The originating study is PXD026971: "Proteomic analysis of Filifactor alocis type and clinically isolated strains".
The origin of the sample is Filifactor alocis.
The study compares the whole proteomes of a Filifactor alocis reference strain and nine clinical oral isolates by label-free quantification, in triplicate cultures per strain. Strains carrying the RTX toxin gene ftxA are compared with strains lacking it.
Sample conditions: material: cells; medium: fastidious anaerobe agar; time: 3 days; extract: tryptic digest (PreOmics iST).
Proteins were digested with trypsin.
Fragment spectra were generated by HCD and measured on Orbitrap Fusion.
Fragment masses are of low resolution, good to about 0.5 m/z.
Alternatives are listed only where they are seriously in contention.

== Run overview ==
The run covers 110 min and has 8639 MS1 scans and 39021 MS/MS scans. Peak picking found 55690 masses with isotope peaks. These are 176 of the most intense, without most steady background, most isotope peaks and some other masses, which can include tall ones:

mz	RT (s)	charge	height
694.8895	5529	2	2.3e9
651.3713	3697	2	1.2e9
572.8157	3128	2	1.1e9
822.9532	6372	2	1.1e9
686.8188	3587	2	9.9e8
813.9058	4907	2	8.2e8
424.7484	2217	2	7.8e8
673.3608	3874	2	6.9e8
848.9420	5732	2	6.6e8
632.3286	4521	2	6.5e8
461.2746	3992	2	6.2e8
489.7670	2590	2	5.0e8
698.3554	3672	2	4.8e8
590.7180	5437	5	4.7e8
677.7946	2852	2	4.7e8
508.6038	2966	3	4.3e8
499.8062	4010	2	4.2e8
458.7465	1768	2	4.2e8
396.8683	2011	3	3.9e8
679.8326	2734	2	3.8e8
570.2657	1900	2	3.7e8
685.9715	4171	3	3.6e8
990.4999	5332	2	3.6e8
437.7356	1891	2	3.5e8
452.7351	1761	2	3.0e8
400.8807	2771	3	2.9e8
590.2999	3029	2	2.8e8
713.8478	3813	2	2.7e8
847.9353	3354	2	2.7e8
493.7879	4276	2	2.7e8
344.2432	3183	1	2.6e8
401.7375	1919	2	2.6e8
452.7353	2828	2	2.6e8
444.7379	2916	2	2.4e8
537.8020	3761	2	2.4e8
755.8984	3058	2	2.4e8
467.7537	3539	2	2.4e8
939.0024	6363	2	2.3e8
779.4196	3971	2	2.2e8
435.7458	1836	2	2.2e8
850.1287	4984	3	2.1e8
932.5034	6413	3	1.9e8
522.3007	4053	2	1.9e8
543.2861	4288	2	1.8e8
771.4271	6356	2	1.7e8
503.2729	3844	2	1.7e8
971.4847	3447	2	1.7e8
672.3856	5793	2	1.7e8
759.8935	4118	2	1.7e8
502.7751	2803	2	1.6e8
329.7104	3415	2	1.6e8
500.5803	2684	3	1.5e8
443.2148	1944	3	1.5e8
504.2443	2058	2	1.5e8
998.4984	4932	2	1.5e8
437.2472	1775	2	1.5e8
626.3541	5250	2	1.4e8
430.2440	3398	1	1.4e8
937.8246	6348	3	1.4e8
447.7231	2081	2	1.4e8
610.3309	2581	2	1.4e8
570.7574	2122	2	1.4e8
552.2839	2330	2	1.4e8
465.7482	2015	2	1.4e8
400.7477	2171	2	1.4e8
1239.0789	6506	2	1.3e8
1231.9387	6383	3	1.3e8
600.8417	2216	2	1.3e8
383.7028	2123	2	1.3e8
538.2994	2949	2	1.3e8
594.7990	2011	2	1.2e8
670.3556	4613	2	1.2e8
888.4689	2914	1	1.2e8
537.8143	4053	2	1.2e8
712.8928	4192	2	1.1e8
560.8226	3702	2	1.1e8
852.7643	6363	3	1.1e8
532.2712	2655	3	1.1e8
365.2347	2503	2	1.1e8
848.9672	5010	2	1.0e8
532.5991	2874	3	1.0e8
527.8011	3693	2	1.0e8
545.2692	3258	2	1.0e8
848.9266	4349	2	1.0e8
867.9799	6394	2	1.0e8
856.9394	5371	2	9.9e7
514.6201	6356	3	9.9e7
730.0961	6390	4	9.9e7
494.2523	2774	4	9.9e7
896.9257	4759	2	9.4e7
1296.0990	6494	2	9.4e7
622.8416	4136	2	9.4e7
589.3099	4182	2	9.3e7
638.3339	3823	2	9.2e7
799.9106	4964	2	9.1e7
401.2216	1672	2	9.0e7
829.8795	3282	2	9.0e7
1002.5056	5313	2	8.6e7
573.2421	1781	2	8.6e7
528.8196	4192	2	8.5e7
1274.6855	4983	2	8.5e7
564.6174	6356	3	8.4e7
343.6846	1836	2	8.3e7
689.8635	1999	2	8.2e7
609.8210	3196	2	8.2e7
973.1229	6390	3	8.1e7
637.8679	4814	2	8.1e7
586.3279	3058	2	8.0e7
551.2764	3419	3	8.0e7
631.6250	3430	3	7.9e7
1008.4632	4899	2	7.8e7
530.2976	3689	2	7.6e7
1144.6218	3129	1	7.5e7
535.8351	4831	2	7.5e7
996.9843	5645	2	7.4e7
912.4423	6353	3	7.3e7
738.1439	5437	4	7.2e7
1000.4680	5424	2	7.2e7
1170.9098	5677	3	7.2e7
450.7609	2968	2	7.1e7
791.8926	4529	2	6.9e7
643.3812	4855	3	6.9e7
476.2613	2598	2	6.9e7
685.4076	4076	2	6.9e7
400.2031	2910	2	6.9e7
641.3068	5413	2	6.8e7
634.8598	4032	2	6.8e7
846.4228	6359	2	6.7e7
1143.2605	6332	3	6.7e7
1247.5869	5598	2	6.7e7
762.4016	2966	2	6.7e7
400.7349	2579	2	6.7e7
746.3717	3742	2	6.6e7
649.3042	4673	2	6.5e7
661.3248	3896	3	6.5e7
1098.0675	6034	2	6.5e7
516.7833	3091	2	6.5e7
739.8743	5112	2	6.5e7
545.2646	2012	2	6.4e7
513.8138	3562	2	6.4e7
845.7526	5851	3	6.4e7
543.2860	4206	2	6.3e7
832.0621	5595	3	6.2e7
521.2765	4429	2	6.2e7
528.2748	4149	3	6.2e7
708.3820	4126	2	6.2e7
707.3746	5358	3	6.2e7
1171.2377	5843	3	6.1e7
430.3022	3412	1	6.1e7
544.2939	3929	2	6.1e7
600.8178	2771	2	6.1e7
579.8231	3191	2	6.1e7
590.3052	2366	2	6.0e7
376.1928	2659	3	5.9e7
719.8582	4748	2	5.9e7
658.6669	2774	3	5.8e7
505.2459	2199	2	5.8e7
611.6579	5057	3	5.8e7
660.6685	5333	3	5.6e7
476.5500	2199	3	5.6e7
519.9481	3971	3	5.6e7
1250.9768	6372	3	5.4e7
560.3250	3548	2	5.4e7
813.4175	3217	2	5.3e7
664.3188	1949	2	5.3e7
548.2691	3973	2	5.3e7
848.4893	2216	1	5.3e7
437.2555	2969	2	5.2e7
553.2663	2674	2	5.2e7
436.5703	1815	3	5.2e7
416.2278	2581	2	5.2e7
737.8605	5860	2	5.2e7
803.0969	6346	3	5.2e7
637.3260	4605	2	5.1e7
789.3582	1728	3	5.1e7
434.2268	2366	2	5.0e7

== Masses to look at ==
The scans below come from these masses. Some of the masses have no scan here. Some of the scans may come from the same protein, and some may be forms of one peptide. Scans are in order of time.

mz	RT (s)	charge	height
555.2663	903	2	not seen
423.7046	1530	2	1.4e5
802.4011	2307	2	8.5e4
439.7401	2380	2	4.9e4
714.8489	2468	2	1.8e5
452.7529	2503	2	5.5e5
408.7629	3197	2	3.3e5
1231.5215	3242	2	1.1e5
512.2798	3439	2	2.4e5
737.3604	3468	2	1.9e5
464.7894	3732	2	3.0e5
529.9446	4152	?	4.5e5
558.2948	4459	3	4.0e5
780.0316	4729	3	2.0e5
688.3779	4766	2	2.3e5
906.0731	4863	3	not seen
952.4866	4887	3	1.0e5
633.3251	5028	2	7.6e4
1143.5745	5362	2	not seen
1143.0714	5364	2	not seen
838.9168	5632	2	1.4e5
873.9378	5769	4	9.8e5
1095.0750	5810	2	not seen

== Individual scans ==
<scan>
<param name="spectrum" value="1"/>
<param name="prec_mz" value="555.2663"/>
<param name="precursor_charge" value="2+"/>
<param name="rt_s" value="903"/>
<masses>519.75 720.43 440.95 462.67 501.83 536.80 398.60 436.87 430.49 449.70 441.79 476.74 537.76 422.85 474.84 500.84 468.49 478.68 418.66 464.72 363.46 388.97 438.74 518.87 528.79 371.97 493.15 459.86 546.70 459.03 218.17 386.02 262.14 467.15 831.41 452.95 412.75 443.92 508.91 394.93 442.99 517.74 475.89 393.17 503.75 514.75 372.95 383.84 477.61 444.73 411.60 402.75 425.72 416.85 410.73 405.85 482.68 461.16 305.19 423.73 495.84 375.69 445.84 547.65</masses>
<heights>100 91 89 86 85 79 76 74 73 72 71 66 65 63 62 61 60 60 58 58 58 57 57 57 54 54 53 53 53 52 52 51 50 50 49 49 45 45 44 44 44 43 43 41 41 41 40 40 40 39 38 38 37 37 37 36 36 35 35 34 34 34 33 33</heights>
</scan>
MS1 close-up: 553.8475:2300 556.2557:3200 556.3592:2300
Peaks accounted for: y2 218.17, b2 262.14, y3 305.19, y7 720.43
Peptide: M[Oxidation]NQSSQISAK 99%
Source protein: Ribosomal RNA small subunit methyltransferase H (rsmH, D6GRU5)

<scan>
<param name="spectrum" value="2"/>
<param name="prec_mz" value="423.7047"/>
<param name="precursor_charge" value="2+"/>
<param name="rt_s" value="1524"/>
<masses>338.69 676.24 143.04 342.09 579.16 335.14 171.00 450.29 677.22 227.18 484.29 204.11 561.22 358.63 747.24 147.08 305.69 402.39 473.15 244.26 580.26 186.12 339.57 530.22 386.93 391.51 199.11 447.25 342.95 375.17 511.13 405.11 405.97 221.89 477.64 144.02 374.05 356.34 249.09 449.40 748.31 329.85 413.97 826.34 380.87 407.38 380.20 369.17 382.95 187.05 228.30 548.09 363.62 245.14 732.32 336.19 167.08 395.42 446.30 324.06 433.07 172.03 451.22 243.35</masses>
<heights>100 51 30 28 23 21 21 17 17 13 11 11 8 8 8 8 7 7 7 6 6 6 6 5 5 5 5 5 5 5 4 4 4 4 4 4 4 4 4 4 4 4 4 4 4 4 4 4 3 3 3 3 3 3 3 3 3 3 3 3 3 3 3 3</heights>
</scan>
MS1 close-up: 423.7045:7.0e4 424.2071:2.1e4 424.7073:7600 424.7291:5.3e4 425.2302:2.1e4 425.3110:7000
Peaks accounted for: a2 143.04, y1 147.08, b2 171.00, y2-H2O 186.12, y2 204.11, y3 335.14, y6++ 338.69, a4 369.17, y4 450.29, y4 M+1 451.22, a5 484.29, y5-H2O 561.22, y5 579.16, y5 M+1 580.26, y6 676.24, y6 M+1 677.22, y7 747.24, y7 M+1 748.31
Peptide: VAPEDMGK 99%
Source protein: RNA-binding protein KhpA (khpA, D6GQ39)

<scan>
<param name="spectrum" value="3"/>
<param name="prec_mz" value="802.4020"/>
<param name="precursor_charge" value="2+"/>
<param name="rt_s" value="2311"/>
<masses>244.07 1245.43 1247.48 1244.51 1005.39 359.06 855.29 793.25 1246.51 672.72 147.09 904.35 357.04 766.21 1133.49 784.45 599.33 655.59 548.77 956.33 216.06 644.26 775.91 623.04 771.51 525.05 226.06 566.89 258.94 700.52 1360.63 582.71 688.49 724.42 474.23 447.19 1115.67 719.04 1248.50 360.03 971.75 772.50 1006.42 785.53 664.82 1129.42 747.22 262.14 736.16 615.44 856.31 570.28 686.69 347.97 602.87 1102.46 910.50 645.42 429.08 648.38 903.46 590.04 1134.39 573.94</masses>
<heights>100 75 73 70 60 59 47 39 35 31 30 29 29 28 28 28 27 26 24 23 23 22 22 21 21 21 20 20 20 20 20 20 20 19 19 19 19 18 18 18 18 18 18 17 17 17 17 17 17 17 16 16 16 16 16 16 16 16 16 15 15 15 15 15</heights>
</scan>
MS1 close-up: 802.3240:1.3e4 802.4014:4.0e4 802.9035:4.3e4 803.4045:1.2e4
Peaks accounted for: y1 147.09, a2 216.06, b2-H2O 226.06, b2 244.07, b3 357.04, y4 447.19, b5 599.33, parent-H2O++ 793.25, y8 904.35, y9 1005.39, y9 M+1 1006.42, a10 1129.42, y10 1133.49, y10 M+1 1134.39, y11 1247.48, y11 M+1 1248.50, y12 1360.63
Peptide: NEINQTTDIQTAQK 99%
Source protein: tRNA-dihydrouridine synthase (HMPREF0389_00145, D6GRE0)

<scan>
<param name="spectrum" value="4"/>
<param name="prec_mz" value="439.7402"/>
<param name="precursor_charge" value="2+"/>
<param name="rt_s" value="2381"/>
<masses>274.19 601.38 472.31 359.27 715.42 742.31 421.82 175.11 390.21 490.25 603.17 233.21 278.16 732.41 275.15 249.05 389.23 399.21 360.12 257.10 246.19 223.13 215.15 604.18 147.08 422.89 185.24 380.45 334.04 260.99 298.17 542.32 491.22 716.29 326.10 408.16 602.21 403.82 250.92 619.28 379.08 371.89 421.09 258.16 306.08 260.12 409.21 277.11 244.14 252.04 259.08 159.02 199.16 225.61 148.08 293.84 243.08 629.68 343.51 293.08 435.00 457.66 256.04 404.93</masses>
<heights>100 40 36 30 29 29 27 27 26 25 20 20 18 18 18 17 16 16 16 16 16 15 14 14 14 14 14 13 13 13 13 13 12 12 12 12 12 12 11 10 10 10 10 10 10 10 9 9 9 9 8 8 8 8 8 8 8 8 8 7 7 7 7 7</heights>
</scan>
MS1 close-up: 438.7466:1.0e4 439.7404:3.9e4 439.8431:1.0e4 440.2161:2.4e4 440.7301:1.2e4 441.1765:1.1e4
Peaks accounted for: y1 175.11, y2 246.19, b2-H2O 260.12, b2 278.16, y3 359.27, a3 379.08, b3-H2O 389.23, b3-NH3 390.21, y4 472.31, y5 601.38, y5 M+1 602.21, y6 715.42, y6 M+1 716.29
Peptide: YNELIAR 95%
Source protein: Sensor histidine kinase NatK-like C-terminal domain-containing protein (HMPREF0389_01093, D6GQW7)

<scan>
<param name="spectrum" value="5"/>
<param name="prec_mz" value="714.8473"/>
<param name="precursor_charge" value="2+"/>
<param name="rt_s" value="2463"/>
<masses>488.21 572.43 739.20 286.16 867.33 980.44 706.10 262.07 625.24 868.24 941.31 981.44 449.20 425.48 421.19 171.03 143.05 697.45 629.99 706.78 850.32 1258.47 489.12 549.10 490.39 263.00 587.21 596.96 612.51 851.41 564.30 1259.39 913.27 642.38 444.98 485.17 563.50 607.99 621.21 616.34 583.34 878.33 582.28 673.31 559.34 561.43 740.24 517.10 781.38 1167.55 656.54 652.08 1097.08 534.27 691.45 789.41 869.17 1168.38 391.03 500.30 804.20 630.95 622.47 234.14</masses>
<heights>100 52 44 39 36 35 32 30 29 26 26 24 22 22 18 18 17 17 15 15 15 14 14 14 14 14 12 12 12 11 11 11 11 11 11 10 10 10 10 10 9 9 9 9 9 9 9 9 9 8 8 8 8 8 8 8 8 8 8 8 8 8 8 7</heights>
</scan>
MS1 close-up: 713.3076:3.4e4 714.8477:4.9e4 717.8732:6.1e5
Peaks accounted for: a2 143.05, b2 171.03, y2 262.07, b3 286.16, y3 391.03, a4 421.19, b4 449.20, y4 488.21, y4 M+1 489.12, a5 534.27, y9++ 572.43, y5 625.24, y10++ 629.99, b6-NH3 673.31, parent-H2O++ 706.10, y6 739.20, y6 M+1 740.24, b7 804.20, y7-NH3 850.32, y7 867.33, b8 941.31, y8 980.44, y8 M+1 981.44, b10 1167.55, y10 1258.47, y10 M+1 1259.39
Peptide: GLDYLQNHPESR 99%
Source protein: LD-carboxypeptidase (HMPREF0389_00573, D6GSL5)

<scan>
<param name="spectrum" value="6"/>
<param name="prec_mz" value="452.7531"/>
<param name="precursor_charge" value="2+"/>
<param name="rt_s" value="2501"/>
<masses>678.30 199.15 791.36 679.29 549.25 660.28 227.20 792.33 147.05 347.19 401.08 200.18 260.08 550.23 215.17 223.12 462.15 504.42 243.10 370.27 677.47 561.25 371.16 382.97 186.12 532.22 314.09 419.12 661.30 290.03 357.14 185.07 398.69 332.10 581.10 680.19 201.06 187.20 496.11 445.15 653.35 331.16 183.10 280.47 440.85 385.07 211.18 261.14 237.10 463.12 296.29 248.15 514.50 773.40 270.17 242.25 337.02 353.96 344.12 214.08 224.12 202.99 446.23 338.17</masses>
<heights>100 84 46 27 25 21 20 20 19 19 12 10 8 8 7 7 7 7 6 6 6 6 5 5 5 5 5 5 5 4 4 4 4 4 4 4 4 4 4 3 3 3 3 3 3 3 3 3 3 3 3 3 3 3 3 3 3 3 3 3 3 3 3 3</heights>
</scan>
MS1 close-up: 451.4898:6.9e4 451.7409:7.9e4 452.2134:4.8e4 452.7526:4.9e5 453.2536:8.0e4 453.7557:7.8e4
Peaks accounted for: y1 147.05, a2 199.15, b2 227.20, y2-NH3 243.10, y2 260.08, y3 347.19, y4-NH3 445.15, y4 462.15, y5-NH3 532.22, y5 549.25, y5 M+1 550.23, y6-H2O 660.28, y6 678.30, y6 M+1 679.29, y7-H2O 773.40, y7 791.36, y7 M+1 792.33
Peptide: LLESDSLK 99%
Source protein: Uncharacterized protein (HMPREF0389_01322, D6GT84)

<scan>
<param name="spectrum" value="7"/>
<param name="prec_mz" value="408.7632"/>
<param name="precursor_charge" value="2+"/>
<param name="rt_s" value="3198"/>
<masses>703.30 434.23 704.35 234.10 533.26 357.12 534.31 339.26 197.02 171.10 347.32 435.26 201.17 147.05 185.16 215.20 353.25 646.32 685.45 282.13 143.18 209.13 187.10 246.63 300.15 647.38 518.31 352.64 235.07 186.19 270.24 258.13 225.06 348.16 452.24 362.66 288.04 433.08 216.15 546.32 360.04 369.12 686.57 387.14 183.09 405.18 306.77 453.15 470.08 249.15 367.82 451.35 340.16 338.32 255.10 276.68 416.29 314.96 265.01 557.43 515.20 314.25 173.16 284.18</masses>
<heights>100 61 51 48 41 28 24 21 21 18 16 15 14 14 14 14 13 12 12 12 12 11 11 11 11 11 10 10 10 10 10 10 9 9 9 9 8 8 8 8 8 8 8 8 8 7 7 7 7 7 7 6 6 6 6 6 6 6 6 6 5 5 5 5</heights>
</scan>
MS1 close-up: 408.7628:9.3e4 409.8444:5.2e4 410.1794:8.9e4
Peaks accounted for: y1 147.05, b2 171.10, y2 234.10, b3 284.18, y3 347.32, y4-H2O 416.29, y4 434.23, y4 M+1 435.26, b5-H2O 452.24, y5-H2O 515.20, y5 533.26, y6 646.32, y7 703.30, y7 M+1 704.35
Peptide: LGIVSLSK 99%
Source protein: LD-carboxypeptidase (HMPREF0389_00573, D6GSL5)

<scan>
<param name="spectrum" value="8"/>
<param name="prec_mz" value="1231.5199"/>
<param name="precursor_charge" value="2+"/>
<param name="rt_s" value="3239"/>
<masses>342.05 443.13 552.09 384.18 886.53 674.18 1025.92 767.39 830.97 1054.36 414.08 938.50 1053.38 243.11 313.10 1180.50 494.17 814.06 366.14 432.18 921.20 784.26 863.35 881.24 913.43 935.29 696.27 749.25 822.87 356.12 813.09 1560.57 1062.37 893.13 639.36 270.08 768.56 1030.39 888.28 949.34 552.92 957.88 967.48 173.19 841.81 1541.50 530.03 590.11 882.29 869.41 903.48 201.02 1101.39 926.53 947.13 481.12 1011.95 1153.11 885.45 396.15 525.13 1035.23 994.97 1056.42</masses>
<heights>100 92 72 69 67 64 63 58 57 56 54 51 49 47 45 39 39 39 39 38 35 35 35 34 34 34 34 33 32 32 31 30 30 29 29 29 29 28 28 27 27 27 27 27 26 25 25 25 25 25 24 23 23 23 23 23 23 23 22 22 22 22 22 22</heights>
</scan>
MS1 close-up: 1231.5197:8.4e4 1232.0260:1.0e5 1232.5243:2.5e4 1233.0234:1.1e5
Peaks accounted for: no assignments
Peptide: unknown

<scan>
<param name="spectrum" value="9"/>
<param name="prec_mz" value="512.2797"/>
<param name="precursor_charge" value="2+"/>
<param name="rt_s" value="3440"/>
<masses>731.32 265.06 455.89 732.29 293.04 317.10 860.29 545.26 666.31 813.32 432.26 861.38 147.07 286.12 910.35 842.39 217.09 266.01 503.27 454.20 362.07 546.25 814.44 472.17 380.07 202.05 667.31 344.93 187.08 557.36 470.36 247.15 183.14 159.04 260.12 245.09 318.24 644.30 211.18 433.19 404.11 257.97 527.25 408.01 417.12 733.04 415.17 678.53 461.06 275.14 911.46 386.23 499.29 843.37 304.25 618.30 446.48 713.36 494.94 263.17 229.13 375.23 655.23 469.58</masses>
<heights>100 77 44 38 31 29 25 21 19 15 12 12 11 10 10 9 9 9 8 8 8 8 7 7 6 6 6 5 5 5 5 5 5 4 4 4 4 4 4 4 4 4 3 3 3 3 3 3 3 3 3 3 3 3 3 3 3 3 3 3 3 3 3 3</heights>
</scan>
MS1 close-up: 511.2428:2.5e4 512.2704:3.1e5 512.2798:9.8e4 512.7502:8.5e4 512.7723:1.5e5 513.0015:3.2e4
Peaks accounted for: y1 147.07, a2 183.14, b2 211.18, y2 275.14, y3-H2O 386.23, y3 404.11, y7++ 455.89, y5 666.31, y5 M+1 667.31, b6-H2O 731.32, b6-H2O M+1 732.29, y6 813.32, y6 M+1 814.44, b7-NH3 860.29, b7-NH3 M+1 861.38, y7 910.35, y7 M+1 911.46
Peptide: LPFYVEQK 98%
Source protein: Uncharacterized protein (HMPREF0389_00801, D6GQ26)

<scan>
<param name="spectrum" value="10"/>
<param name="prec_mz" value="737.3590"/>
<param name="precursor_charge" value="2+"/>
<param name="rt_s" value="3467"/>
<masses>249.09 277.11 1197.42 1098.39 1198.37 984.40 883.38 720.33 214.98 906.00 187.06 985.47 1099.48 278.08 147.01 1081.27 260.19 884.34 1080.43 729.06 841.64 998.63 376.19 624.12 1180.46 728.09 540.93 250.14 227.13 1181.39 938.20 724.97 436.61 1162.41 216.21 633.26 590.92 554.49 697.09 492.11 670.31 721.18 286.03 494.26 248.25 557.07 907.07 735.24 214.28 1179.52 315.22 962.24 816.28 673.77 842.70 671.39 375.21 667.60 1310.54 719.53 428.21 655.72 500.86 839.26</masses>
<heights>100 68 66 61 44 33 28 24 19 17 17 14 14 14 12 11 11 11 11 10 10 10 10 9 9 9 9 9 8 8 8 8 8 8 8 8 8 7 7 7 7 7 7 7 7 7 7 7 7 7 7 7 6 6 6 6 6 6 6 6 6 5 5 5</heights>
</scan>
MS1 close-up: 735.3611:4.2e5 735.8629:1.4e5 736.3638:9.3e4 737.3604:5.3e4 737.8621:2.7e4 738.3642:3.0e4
Peaks accounted for: y1 147.01, a2 249.09, y2 260.19, b2 277.11, y3 375.21, b3 376.19, y9-H2O++ 540.93, y5 633.26, y11++ 655.72, y6 720.33, y6 M+1 721.18, parent-H2O++ 728.09, y7 883.38, y7 M+1 884.34, y8 984.40, y8 M+1 985.47, y9-H2O 1080.43, y9 1098.39, b9 1099.48, y10-H2O 1179.52, y10-NH3 1180.46, y10-NH3 M+1 1181.39, y10 1197.42, y10 M+1 1198.37
Peptide: YIVNTYSEEDLK 99%
Source protein: Ribosomal RNA small subunit methyltransferase H (rsmH, D6GRU5)

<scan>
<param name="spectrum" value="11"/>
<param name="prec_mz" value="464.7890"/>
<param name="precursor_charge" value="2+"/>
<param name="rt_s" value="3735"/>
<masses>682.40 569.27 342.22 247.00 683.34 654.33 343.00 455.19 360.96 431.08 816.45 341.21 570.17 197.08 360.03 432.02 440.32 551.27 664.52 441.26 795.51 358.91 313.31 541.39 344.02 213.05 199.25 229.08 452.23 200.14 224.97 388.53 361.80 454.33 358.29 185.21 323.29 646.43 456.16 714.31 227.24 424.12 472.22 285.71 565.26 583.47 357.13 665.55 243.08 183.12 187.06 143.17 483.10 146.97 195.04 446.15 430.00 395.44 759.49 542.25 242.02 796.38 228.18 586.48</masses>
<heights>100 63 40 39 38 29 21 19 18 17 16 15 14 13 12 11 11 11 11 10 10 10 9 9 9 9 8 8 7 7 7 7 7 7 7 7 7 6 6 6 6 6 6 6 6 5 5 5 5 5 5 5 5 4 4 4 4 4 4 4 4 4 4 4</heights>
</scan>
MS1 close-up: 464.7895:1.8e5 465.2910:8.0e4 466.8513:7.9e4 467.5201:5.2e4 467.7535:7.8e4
Peaks accounted for: y2-H2O 229.08, y2 247.00, a3 313.31, b3-H2O 323.29, b3 341.21, y3 360.03, b4 440.32, b5-H2O 551.27, b5 569.27, b5 M+1 570.17, b6 682.40, b6 M+1 683.34, b7 795.51, b7 M+1 796.38
Peptide: KVIVEIID 99%
Source protein: RNA-binding protein KhpA (khpA, D6GQ39)

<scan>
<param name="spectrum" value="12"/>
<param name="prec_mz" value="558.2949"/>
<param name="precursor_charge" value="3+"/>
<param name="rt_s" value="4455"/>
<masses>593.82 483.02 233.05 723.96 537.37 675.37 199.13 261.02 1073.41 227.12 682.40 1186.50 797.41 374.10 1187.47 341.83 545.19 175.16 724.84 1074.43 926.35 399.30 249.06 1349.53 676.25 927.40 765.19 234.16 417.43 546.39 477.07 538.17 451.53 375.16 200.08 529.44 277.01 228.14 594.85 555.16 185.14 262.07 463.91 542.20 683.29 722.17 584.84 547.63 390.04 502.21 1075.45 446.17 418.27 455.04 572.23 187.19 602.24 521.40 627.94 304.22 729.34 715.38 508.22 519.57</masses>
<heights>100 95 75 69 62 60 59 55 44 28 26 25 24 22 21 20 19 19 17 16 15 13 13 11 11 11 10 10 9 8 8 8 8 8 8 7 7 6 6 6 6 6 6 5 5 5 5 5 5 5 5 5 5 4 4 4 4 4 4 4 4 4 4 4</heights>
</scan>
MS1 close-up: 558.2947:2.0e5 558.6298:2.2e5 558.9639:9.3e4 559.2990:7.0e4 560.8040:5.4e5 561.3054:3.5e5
Peaks accounted for: y1 175.16, a2 199.13, b2 227.12, y2 304.22, y5++ 341.83, b6++ 374.10, y6++ 399.30, y7++ 463.91, y11+++ 483.02, y8++ 537.37, y4 545.19, y4 M+1 546.39, y9-H2O++ 584.84, y9++ 593.82, y10++ 675.37, y5 682.40, y5 M+1 683.29, y11++ 723.96, b6-H2O 729.34, y6 797.41, y7 926.35, y7 M+1 927.40, y8 1073.41, y8 M+1 1074.43, y9 1186.50, y9 M+1 1187.47, y10 1349.53
Peptide: LLPYLFEDHQLER 99%
Source protein: LD-carboxypeptidase (HMPREF0389_00573, D6GSL5)

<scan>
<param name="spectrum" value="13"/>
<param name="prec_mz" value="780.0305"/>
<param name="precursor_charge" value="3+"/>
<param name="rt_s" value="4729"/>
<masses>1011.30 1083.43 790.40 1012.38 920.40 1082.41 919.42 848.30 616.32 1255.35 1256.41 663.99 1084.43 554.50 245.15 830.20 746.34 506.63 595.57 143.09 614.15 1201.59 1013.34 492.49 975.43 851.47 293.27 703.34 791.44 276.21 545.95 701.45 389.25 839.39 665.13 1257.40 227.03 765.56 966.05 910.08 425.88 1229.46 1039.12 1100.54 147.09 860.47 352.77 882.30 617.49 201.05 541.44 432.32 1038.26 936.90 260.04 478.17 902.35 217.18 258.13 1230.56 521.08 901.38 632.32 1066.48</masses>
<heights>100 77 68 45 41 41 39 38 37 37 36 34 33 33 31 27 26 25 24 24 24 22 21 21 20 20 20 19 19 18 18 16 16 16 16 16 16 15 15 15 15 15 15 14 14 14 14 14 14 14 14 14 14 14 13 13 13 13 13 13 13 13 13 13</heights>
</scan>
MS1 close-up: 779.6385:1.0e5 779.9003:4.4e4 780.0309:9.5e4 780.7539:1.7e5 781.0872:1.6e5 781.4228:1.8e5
Peaks accounted for: no assignments
Peptide: not identified

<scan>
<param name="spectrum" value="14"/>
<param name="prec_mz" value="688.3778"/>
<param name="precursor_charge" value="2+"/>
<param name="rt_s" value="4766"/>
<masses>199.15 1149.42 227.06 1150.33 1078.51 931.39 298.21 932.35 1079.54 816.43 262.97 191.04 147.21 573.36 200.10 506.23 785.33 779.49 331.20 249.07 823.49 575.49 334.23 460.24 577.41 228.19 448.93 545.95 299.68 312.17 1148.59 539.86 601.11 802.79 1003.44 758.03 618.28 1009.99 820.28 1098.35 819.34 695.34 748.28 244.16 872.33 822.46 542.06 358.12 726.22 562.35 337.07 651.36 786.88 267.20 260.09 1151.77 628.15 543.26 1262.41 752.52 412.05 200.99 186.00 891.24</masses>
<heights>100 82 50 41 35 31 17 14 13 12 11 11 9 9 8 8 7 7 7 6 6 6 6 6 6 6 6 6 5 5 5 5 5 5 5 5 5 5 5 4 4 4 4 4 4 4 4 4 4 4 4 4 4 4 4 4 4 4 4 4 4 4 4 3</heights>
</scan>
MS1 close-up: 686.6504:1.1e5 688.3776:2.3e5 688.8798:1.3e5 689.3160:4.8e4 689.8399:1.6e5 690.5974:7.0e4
Peaks accounted for: y1 147.21, a2 199.15, b2 227.06, y2 260.09, b3 298.21, y3 331.20, y4 460.24, y9++ 539.86, y5 573.36, b7-H2O 785.33, y7 816.43, y8 931.39, y8 M+1 932.35, y9 1078.51, y9 M+1 1079.54, y10 1149.42, y10 M+1 1150.33
Peptide: LIAFDQDIEAIK 99%
Source protein: Ribosomal RNA small subunit methyltransferase H (rsmH, D6GRU5)

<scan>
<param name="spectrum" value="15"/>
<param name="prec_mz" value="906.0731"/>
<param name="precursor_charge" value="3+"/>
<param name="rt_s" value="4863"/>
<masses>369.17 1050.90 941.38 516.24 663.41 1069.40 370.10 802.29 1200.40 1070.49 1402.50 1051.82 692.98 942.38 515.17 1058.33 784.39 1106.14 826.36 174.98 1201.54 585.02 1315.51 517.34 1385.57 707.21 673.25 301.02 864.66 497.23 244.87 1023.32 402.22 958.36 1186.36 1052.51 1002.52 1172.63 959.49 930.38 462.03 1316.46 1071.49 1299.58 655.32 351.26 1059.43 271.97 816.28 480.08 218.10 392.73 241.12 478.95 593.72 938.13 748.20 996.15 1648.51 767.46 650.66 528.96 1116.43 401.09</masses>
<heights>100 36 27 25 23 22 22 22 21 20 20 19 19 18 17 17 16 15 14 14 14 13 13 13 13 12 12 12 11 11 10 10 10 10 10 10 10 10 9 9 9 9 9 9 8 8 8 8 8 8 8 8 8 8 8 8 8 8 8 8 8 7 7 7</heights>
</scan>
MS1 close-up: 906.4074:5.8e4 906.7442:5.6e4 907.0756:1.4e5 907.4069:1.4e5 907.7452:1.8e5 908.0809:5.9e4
Peaks accounted for: no assignments
Peptide: unidentified

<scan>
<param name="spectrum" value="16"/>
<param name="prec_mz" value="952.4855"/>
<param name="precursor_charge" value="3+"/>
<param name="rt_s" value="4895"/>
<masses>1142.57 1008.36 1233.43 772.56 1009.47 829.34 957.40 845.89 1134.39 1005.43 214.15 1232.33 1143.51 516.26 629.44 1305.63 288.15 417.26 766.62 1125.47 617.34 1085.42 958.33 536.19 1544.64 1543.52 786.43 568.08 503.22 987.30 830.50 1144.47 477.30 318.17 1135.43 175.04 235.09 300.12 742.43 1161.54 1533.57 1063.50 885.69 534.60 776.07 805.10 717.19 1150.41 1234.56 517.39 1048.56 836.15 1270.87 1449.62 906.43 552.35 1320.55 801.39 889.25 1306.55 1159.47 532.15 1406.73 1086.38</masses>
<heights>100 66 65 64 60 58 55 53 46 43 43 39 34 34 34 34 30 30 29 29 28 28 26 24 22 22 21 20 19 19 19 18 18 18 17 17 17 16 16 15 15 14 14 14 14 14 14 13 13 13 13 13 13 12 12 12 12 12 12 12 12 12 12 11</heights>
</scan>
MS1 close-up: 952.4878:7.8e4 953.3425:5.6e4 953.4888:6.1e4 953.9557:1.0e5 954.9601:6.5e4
Peaks accounted for: y1 175.04, y2 288.15, b3 300.12, y3 417.26, b9++ 503.22, y4 516.26, y4 M+1 517.39, b5 552.35, b10++ 568.08, b11++ 617.34, y5 629.44, y6 742.43, b14++ 776.07, y7 829.34, y7 M+1 830.50, b16++ or y23+++ 885.69, b8-NH3 889.25, b8 906.43, y8 957.40, y8 M+1 958.33, b9-H2O 987.30, b9 1005.43, b19-H2O++ 1048.56, y9 1085.42, y9 M+1 1086.38, y10-NH3 1125.47, b10 1134.39, b10 M+1 1135.43, y10 1142.57, y10 M+1 1143.51, b21-H2O++ 1161.54, b11 1233.43, b11 M+1 1234.56, y11 1305.63, y11 M+1 1306.55, b12 1320.55, y12 1406.73, b13 1449.62
Peptide: SLVDHPEQVEVSETYGQQSIIVELR 99%
Source protein: RNA-binding protein KhpA (khpA, D6GQ39)

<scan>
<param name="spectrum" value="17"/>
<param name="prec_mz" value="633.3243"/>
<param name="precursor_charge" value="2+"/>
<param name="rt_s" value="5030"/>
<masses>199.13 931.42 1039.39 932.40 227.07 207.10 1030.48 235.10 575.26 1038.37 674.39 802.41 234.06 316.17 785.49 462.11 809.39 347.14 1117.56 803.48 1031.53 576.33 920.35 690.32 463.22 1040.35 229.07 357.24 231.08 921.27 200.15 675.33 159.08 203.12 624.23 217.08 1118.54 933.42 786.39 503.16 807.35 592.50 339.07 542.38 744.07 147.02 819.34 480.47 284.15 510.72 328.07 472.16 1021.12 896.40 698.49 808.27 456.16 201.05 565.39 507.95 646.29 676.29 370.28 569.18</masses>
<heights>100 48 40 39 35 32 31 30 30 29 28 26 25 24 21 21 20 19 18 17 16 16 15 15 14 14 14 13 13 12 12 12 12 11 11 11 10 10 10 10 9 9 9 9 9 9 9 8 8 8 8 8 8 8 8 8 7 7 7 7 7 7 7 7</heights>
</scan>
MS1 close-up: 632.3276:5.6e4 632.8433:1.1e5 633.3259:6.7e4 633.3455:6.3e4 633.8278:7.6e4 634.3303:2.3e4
Peaks accounted for: a2 199.13, b2 227.07, b3 328.07, y3 370.28, parent-H2O++ 624.23, y5 646.29, y6 809.39, b7 896.40, y7-H2O 920.35, y8 1039.39, y8 M+1 1040.35
Peptide: LLTEYFEHLT 75% or something unlisted 25%
Source protein: tRNA-dihydrouridine synthase (HMPREF0389_00145, D6GRE0), if the peptide is right

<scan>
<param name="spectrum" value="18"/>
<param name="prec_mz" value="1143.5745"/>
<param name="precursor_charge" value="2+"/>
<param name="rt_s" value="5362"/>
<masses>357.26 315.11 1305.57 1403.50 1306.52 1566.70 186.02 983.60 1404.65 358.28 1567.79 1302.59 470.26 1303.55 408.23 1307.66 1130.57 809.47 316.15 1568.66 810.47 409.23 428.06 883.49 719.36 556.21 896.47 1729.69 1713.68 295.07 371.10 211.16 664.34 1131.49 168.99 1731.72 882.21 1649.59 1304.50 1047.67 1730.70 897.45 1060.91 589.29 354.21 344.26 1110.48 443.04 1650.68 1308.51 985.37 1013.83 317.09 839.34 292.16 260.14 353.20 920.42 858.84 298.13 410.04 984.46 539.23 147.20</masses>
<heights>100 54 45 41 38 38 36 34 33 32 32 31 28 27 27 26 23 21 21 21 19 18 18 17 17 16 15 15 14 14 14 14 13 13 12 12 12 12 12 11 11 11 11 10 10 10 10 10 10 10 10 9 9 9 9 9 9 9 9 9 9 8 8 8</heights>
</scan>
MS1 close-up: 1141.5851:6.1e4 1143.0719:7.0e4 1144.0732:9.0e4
Peaks accounted for: y1 147.20, b2-NH3 168.99, b2 186.02, y2 260.14, b3-NH3 298.13, b3 315.11, y3 357.26, y3 M+1 358.28, b4 428.06, y4 470.26, b5-NH3 539.23, b5 556.21, b6 719.36, y7 809.47, b7 882.21, y8 896.47, y8 M+1 897.45, y9 983.60, y9 M+1 984.46, y10 1130.57, y10 M+1 1131.49, y12 1302.59, y12 M+1 1303.55, y13 1403.50, y13 M+1 1404.65, y14 1566.70, y14 M+1 1567.79, y15 1729.69, y15 M+1 1730.70
Peptide: GQEIQYYTGDFSSPEIIPIK as its M+1 isotope 99%
Source protein: Uncharacterized protein (HMPREF0389_01322, D6GT84)

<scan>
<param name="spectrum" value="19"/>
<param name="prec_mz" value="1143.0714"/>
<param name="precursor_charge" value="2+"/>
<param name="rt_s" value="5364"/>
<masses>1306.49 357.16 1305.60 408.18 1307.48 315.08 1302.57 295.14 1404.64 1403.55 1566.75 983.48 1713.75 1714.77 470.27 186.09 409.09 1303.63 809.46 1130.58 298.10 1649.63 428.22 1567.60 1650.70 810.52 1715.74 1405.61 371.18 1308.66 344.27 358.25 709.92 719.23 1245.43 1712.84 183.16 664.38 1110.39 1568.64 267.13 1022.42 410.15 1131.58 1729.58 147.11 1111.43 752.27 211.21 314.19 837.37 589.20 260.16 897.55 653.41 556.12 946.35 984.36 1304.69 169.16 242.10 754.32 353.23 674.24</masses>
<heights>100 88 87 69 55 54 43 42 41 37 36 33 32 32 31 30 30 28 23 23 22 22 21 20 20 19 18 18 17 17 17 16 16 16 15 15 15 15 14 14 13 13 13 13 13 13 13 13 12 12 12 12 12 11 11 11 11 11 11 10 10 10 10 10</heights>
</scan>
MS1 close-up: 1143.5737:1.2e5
Peaks accounted for: y1 147.11, b2 186.09, y2-H2O 242.10, y2 260.16, b3-NH3 298.10, b3 315.08, y3 357.16, y3 M+1 358.25, b4 428.22, y4 470.27, b5 556.12, b6 719.23, y7 809.46, y9 983.48, y9 M+1 984.36, b9-H2O 1022.42, y10 1130.58, y10 M+1 1131.58, y12 1302.57, y12 M+1 1303.63, y13 1403.55, y14 1566.75, y14 M+1 1567.60, y15-NH3 1712.84
Peptide: GQEIQYYTGDFSSPEIIPIK 99%
Source protein: Uncharacterized protein (HMPREF0389_01322, D6GT84)

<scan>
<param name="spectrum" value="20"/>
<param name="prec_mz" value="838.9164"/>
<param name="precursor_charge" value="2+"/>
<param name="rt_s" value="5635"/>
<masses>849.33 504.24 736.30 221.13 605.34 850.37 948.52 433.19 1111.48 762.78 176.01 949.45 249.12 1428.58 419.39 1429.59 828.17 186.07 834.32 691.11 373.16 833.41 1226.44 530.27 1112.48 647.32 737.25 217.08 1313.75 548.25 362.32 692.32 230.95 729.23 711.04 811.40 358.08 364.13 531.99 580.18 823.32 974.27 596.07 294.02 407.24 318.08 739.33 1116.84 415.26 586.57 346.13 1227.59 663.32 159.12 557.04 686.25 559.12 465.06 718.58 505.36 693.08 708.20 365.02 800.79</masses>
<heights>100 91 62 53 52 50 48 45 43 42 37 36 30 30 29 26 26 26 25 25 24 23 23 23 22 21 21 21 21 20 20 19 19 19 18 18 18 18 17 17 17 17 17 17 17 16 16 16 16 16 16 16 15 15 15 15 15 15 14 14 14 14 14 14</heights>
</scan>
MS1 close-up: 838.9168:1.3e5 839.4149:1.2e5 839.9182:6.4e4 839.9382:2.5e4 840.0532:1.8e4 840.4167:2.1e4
Peaks accounted for: a2 221.13, b2-H2O 230.95, b2 249.12, y2 294.02, b3-H2O 346.13, b3 364.13, y3 407.24, b4-H2O 433.19, y4 504.24, y4 M+1 505.36, y5 605.34, b6-H2O 711.04, b6 729.23, y6 736.30, y6 M+1 737.25, b7 828.17, y7 849.33, y7 M+1 850.37, y8 948.52, y8 M+1 949.45, y9 1111.48, y9 M+1 1112.48, y10 1226.44, y10 M+1 1227.59, y11 1313.75, y12 1428.58, y12 M+1 1429.59
Peptide: FTDSDYVIMTPLFK 99%
Source protein: Uncharacterized protein (HMPREF0389_01322, D6GT84)

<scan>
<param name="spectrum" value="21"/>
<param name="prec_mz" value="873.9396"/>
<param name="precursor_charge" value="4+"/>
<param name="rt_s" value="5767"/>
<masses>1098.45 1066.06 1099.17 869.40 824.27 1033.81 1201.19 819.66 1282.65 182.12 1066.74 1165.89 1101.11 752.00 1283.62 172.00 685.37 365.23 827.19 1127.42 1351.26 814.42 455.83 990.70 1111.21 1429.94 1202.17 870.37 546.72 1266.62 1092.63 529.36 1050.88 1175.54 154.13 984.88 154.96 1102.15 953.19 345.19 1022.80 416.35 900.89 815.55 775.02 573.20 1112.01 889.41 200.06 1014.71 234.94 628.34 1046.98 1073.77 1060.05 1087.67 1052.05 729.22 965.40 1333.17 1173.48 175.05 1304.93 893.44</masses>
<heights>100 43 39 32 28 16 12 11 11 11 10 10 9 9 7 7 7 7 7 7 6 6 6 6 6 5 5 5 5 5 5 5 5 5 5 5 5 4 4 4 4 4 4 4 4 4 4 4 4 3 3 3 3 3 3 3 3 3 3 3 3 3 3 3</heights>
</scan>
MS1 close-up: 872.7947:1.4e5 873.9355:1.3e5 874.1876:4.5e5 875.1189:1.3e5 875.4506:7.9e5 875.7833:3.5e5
Peaks accounted for: no assignments
Peptide: no confident match

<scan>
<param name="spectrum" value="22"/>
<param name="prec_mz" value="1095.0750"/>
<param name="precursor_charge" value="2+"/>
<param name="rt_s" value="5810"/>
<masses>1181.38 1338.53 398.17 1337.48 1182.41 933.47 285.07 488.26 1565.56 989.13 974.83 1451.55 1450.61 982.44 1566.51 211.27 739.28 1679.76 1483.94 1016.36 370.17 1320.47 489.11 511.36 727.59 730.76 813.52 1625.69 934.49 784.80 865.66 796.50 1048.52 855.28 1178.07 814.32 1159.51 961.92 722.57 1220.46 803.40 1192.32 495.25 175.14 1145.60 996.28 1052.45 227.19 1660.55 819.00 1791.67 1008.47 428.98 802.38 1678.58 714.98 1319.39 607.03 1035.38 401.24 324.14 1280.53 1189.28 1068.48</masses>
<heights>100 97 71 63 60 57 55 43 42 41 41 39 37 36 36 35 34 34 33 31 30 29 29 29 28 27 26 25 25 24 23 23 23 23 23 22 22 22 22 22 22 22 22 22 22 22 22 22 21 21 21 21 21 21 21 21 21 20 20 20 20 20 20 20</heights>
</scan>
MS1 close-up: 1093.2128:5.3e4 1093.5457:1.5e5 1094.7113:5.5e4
Peaks accounted for: y1 175.14, b3 285.07, a4 370.17, b4 398.17, y3 401.24, y4 488.26, b5 511.36, b7 739.28, b10 1008.47, y10 1181.38, y10 M+1 1182.41, y11 1280.53, y12-NH3 1320.47, y12 1337.48, y13 1450.61, y13 M+1 1451.55, y14 1565.56, y14 M+1 1566.51, y15 1678.58, y16 1791.67
Peptide: INGLLLDLGVSSYQLDSPER 99%
Source protein: Ribosomal RNA small subunit methyltransferase H (rsmH, D6GRU5)

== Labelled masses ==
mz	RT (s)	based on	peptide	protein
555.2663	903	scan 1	M[Oxidation]NQSSQISAK	rsmH
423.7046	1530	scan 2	VAPEDMGK	khpA
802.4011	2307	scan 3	NEINQTTDIQTAQK	tRNA-dihydrouridine synthase (D6GRE0)
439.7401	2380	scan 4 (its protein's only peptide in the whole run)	YNELIAR	Sensor histidine kinase NatK-like C-terminal domain-containing protein (D6GQW7) (rests on one peptide)
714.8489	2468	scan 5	GLDYLQNHPESR	LD-carboxypeptidase (D6GSL5)
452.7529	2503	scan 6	LLESDSLK	Uncharacterized protein (D6GT84)
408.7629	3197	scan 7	LGIVSLSK	LD-carboxypeptidase (D6GSL5)
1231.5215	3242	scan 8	no label	-
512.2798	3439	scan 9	LPFYVEQK	Uncharacterized protein (D6GQ26)
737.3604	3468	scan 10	YIVNTYSEEDLK	rsmH
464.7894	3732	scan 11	KVIVEIID	khpA
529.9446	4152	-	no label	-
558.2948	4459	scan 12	LLPYLFEDHQLER	LD-carboxypeptidase (D6GSL5)
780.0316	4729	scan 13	no label	-
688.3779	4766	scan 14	LIAFDQDIEAIK	rsmH
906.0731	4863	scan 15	no label	-
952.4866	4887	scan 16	SLVDHPEQVEVSETYGQQSIIVELR	khpA
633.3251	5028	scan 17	LLTEYFEHLT (uncertain)	tRNA-dihydrouridine synthase (D6GRE0), if the peptide is right
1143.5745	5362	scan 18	GQEIQYYTGDFSSPEIIPIK as its M+1 isotope	Uncharacterized protein (D6GT84)
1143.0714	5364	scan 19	GQEIQYYTGDFSSPEIIPIK	Uncharacterized protein (D6GT84)
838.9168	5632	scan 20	FTDSDYVIMTPLFK	Uncharacterized protein (D6GT84)
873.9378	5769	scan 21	no label	-
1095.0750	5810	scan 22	INGLLLDLGVSSYQLDSPER	rsmH

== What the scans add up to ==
- Scans 1, 10, 14 and 22: 4 peptides of Ribosomal RNA small subunit methyltransferase H (rsmH, D6GRU5). These scans cover residues 48-59, 94-113 and 127-148 of its 310 residues.
- Scans 2, 11 and 16: 3 peptides of RNA-binding protein KhpA (khpA, D6GQ39). These scans cover residues 11-43 and 69-76 of its 76 residues.
- Scans 5, 7 and 12: 3 peptides of LD-carboxypeptidase (HMPREF0389_00573, D6GSL5). These scans cover residues 6-13, 48-59 and 87-99 of its 343 residues.
- Scans 6, 18, 19 and 20: 3 peptides of Uncharacterized protein (HMPREF0389_01322, D6GT84). These scans cover residues 86-105, 232-239 and 251-264 of its 322 residues.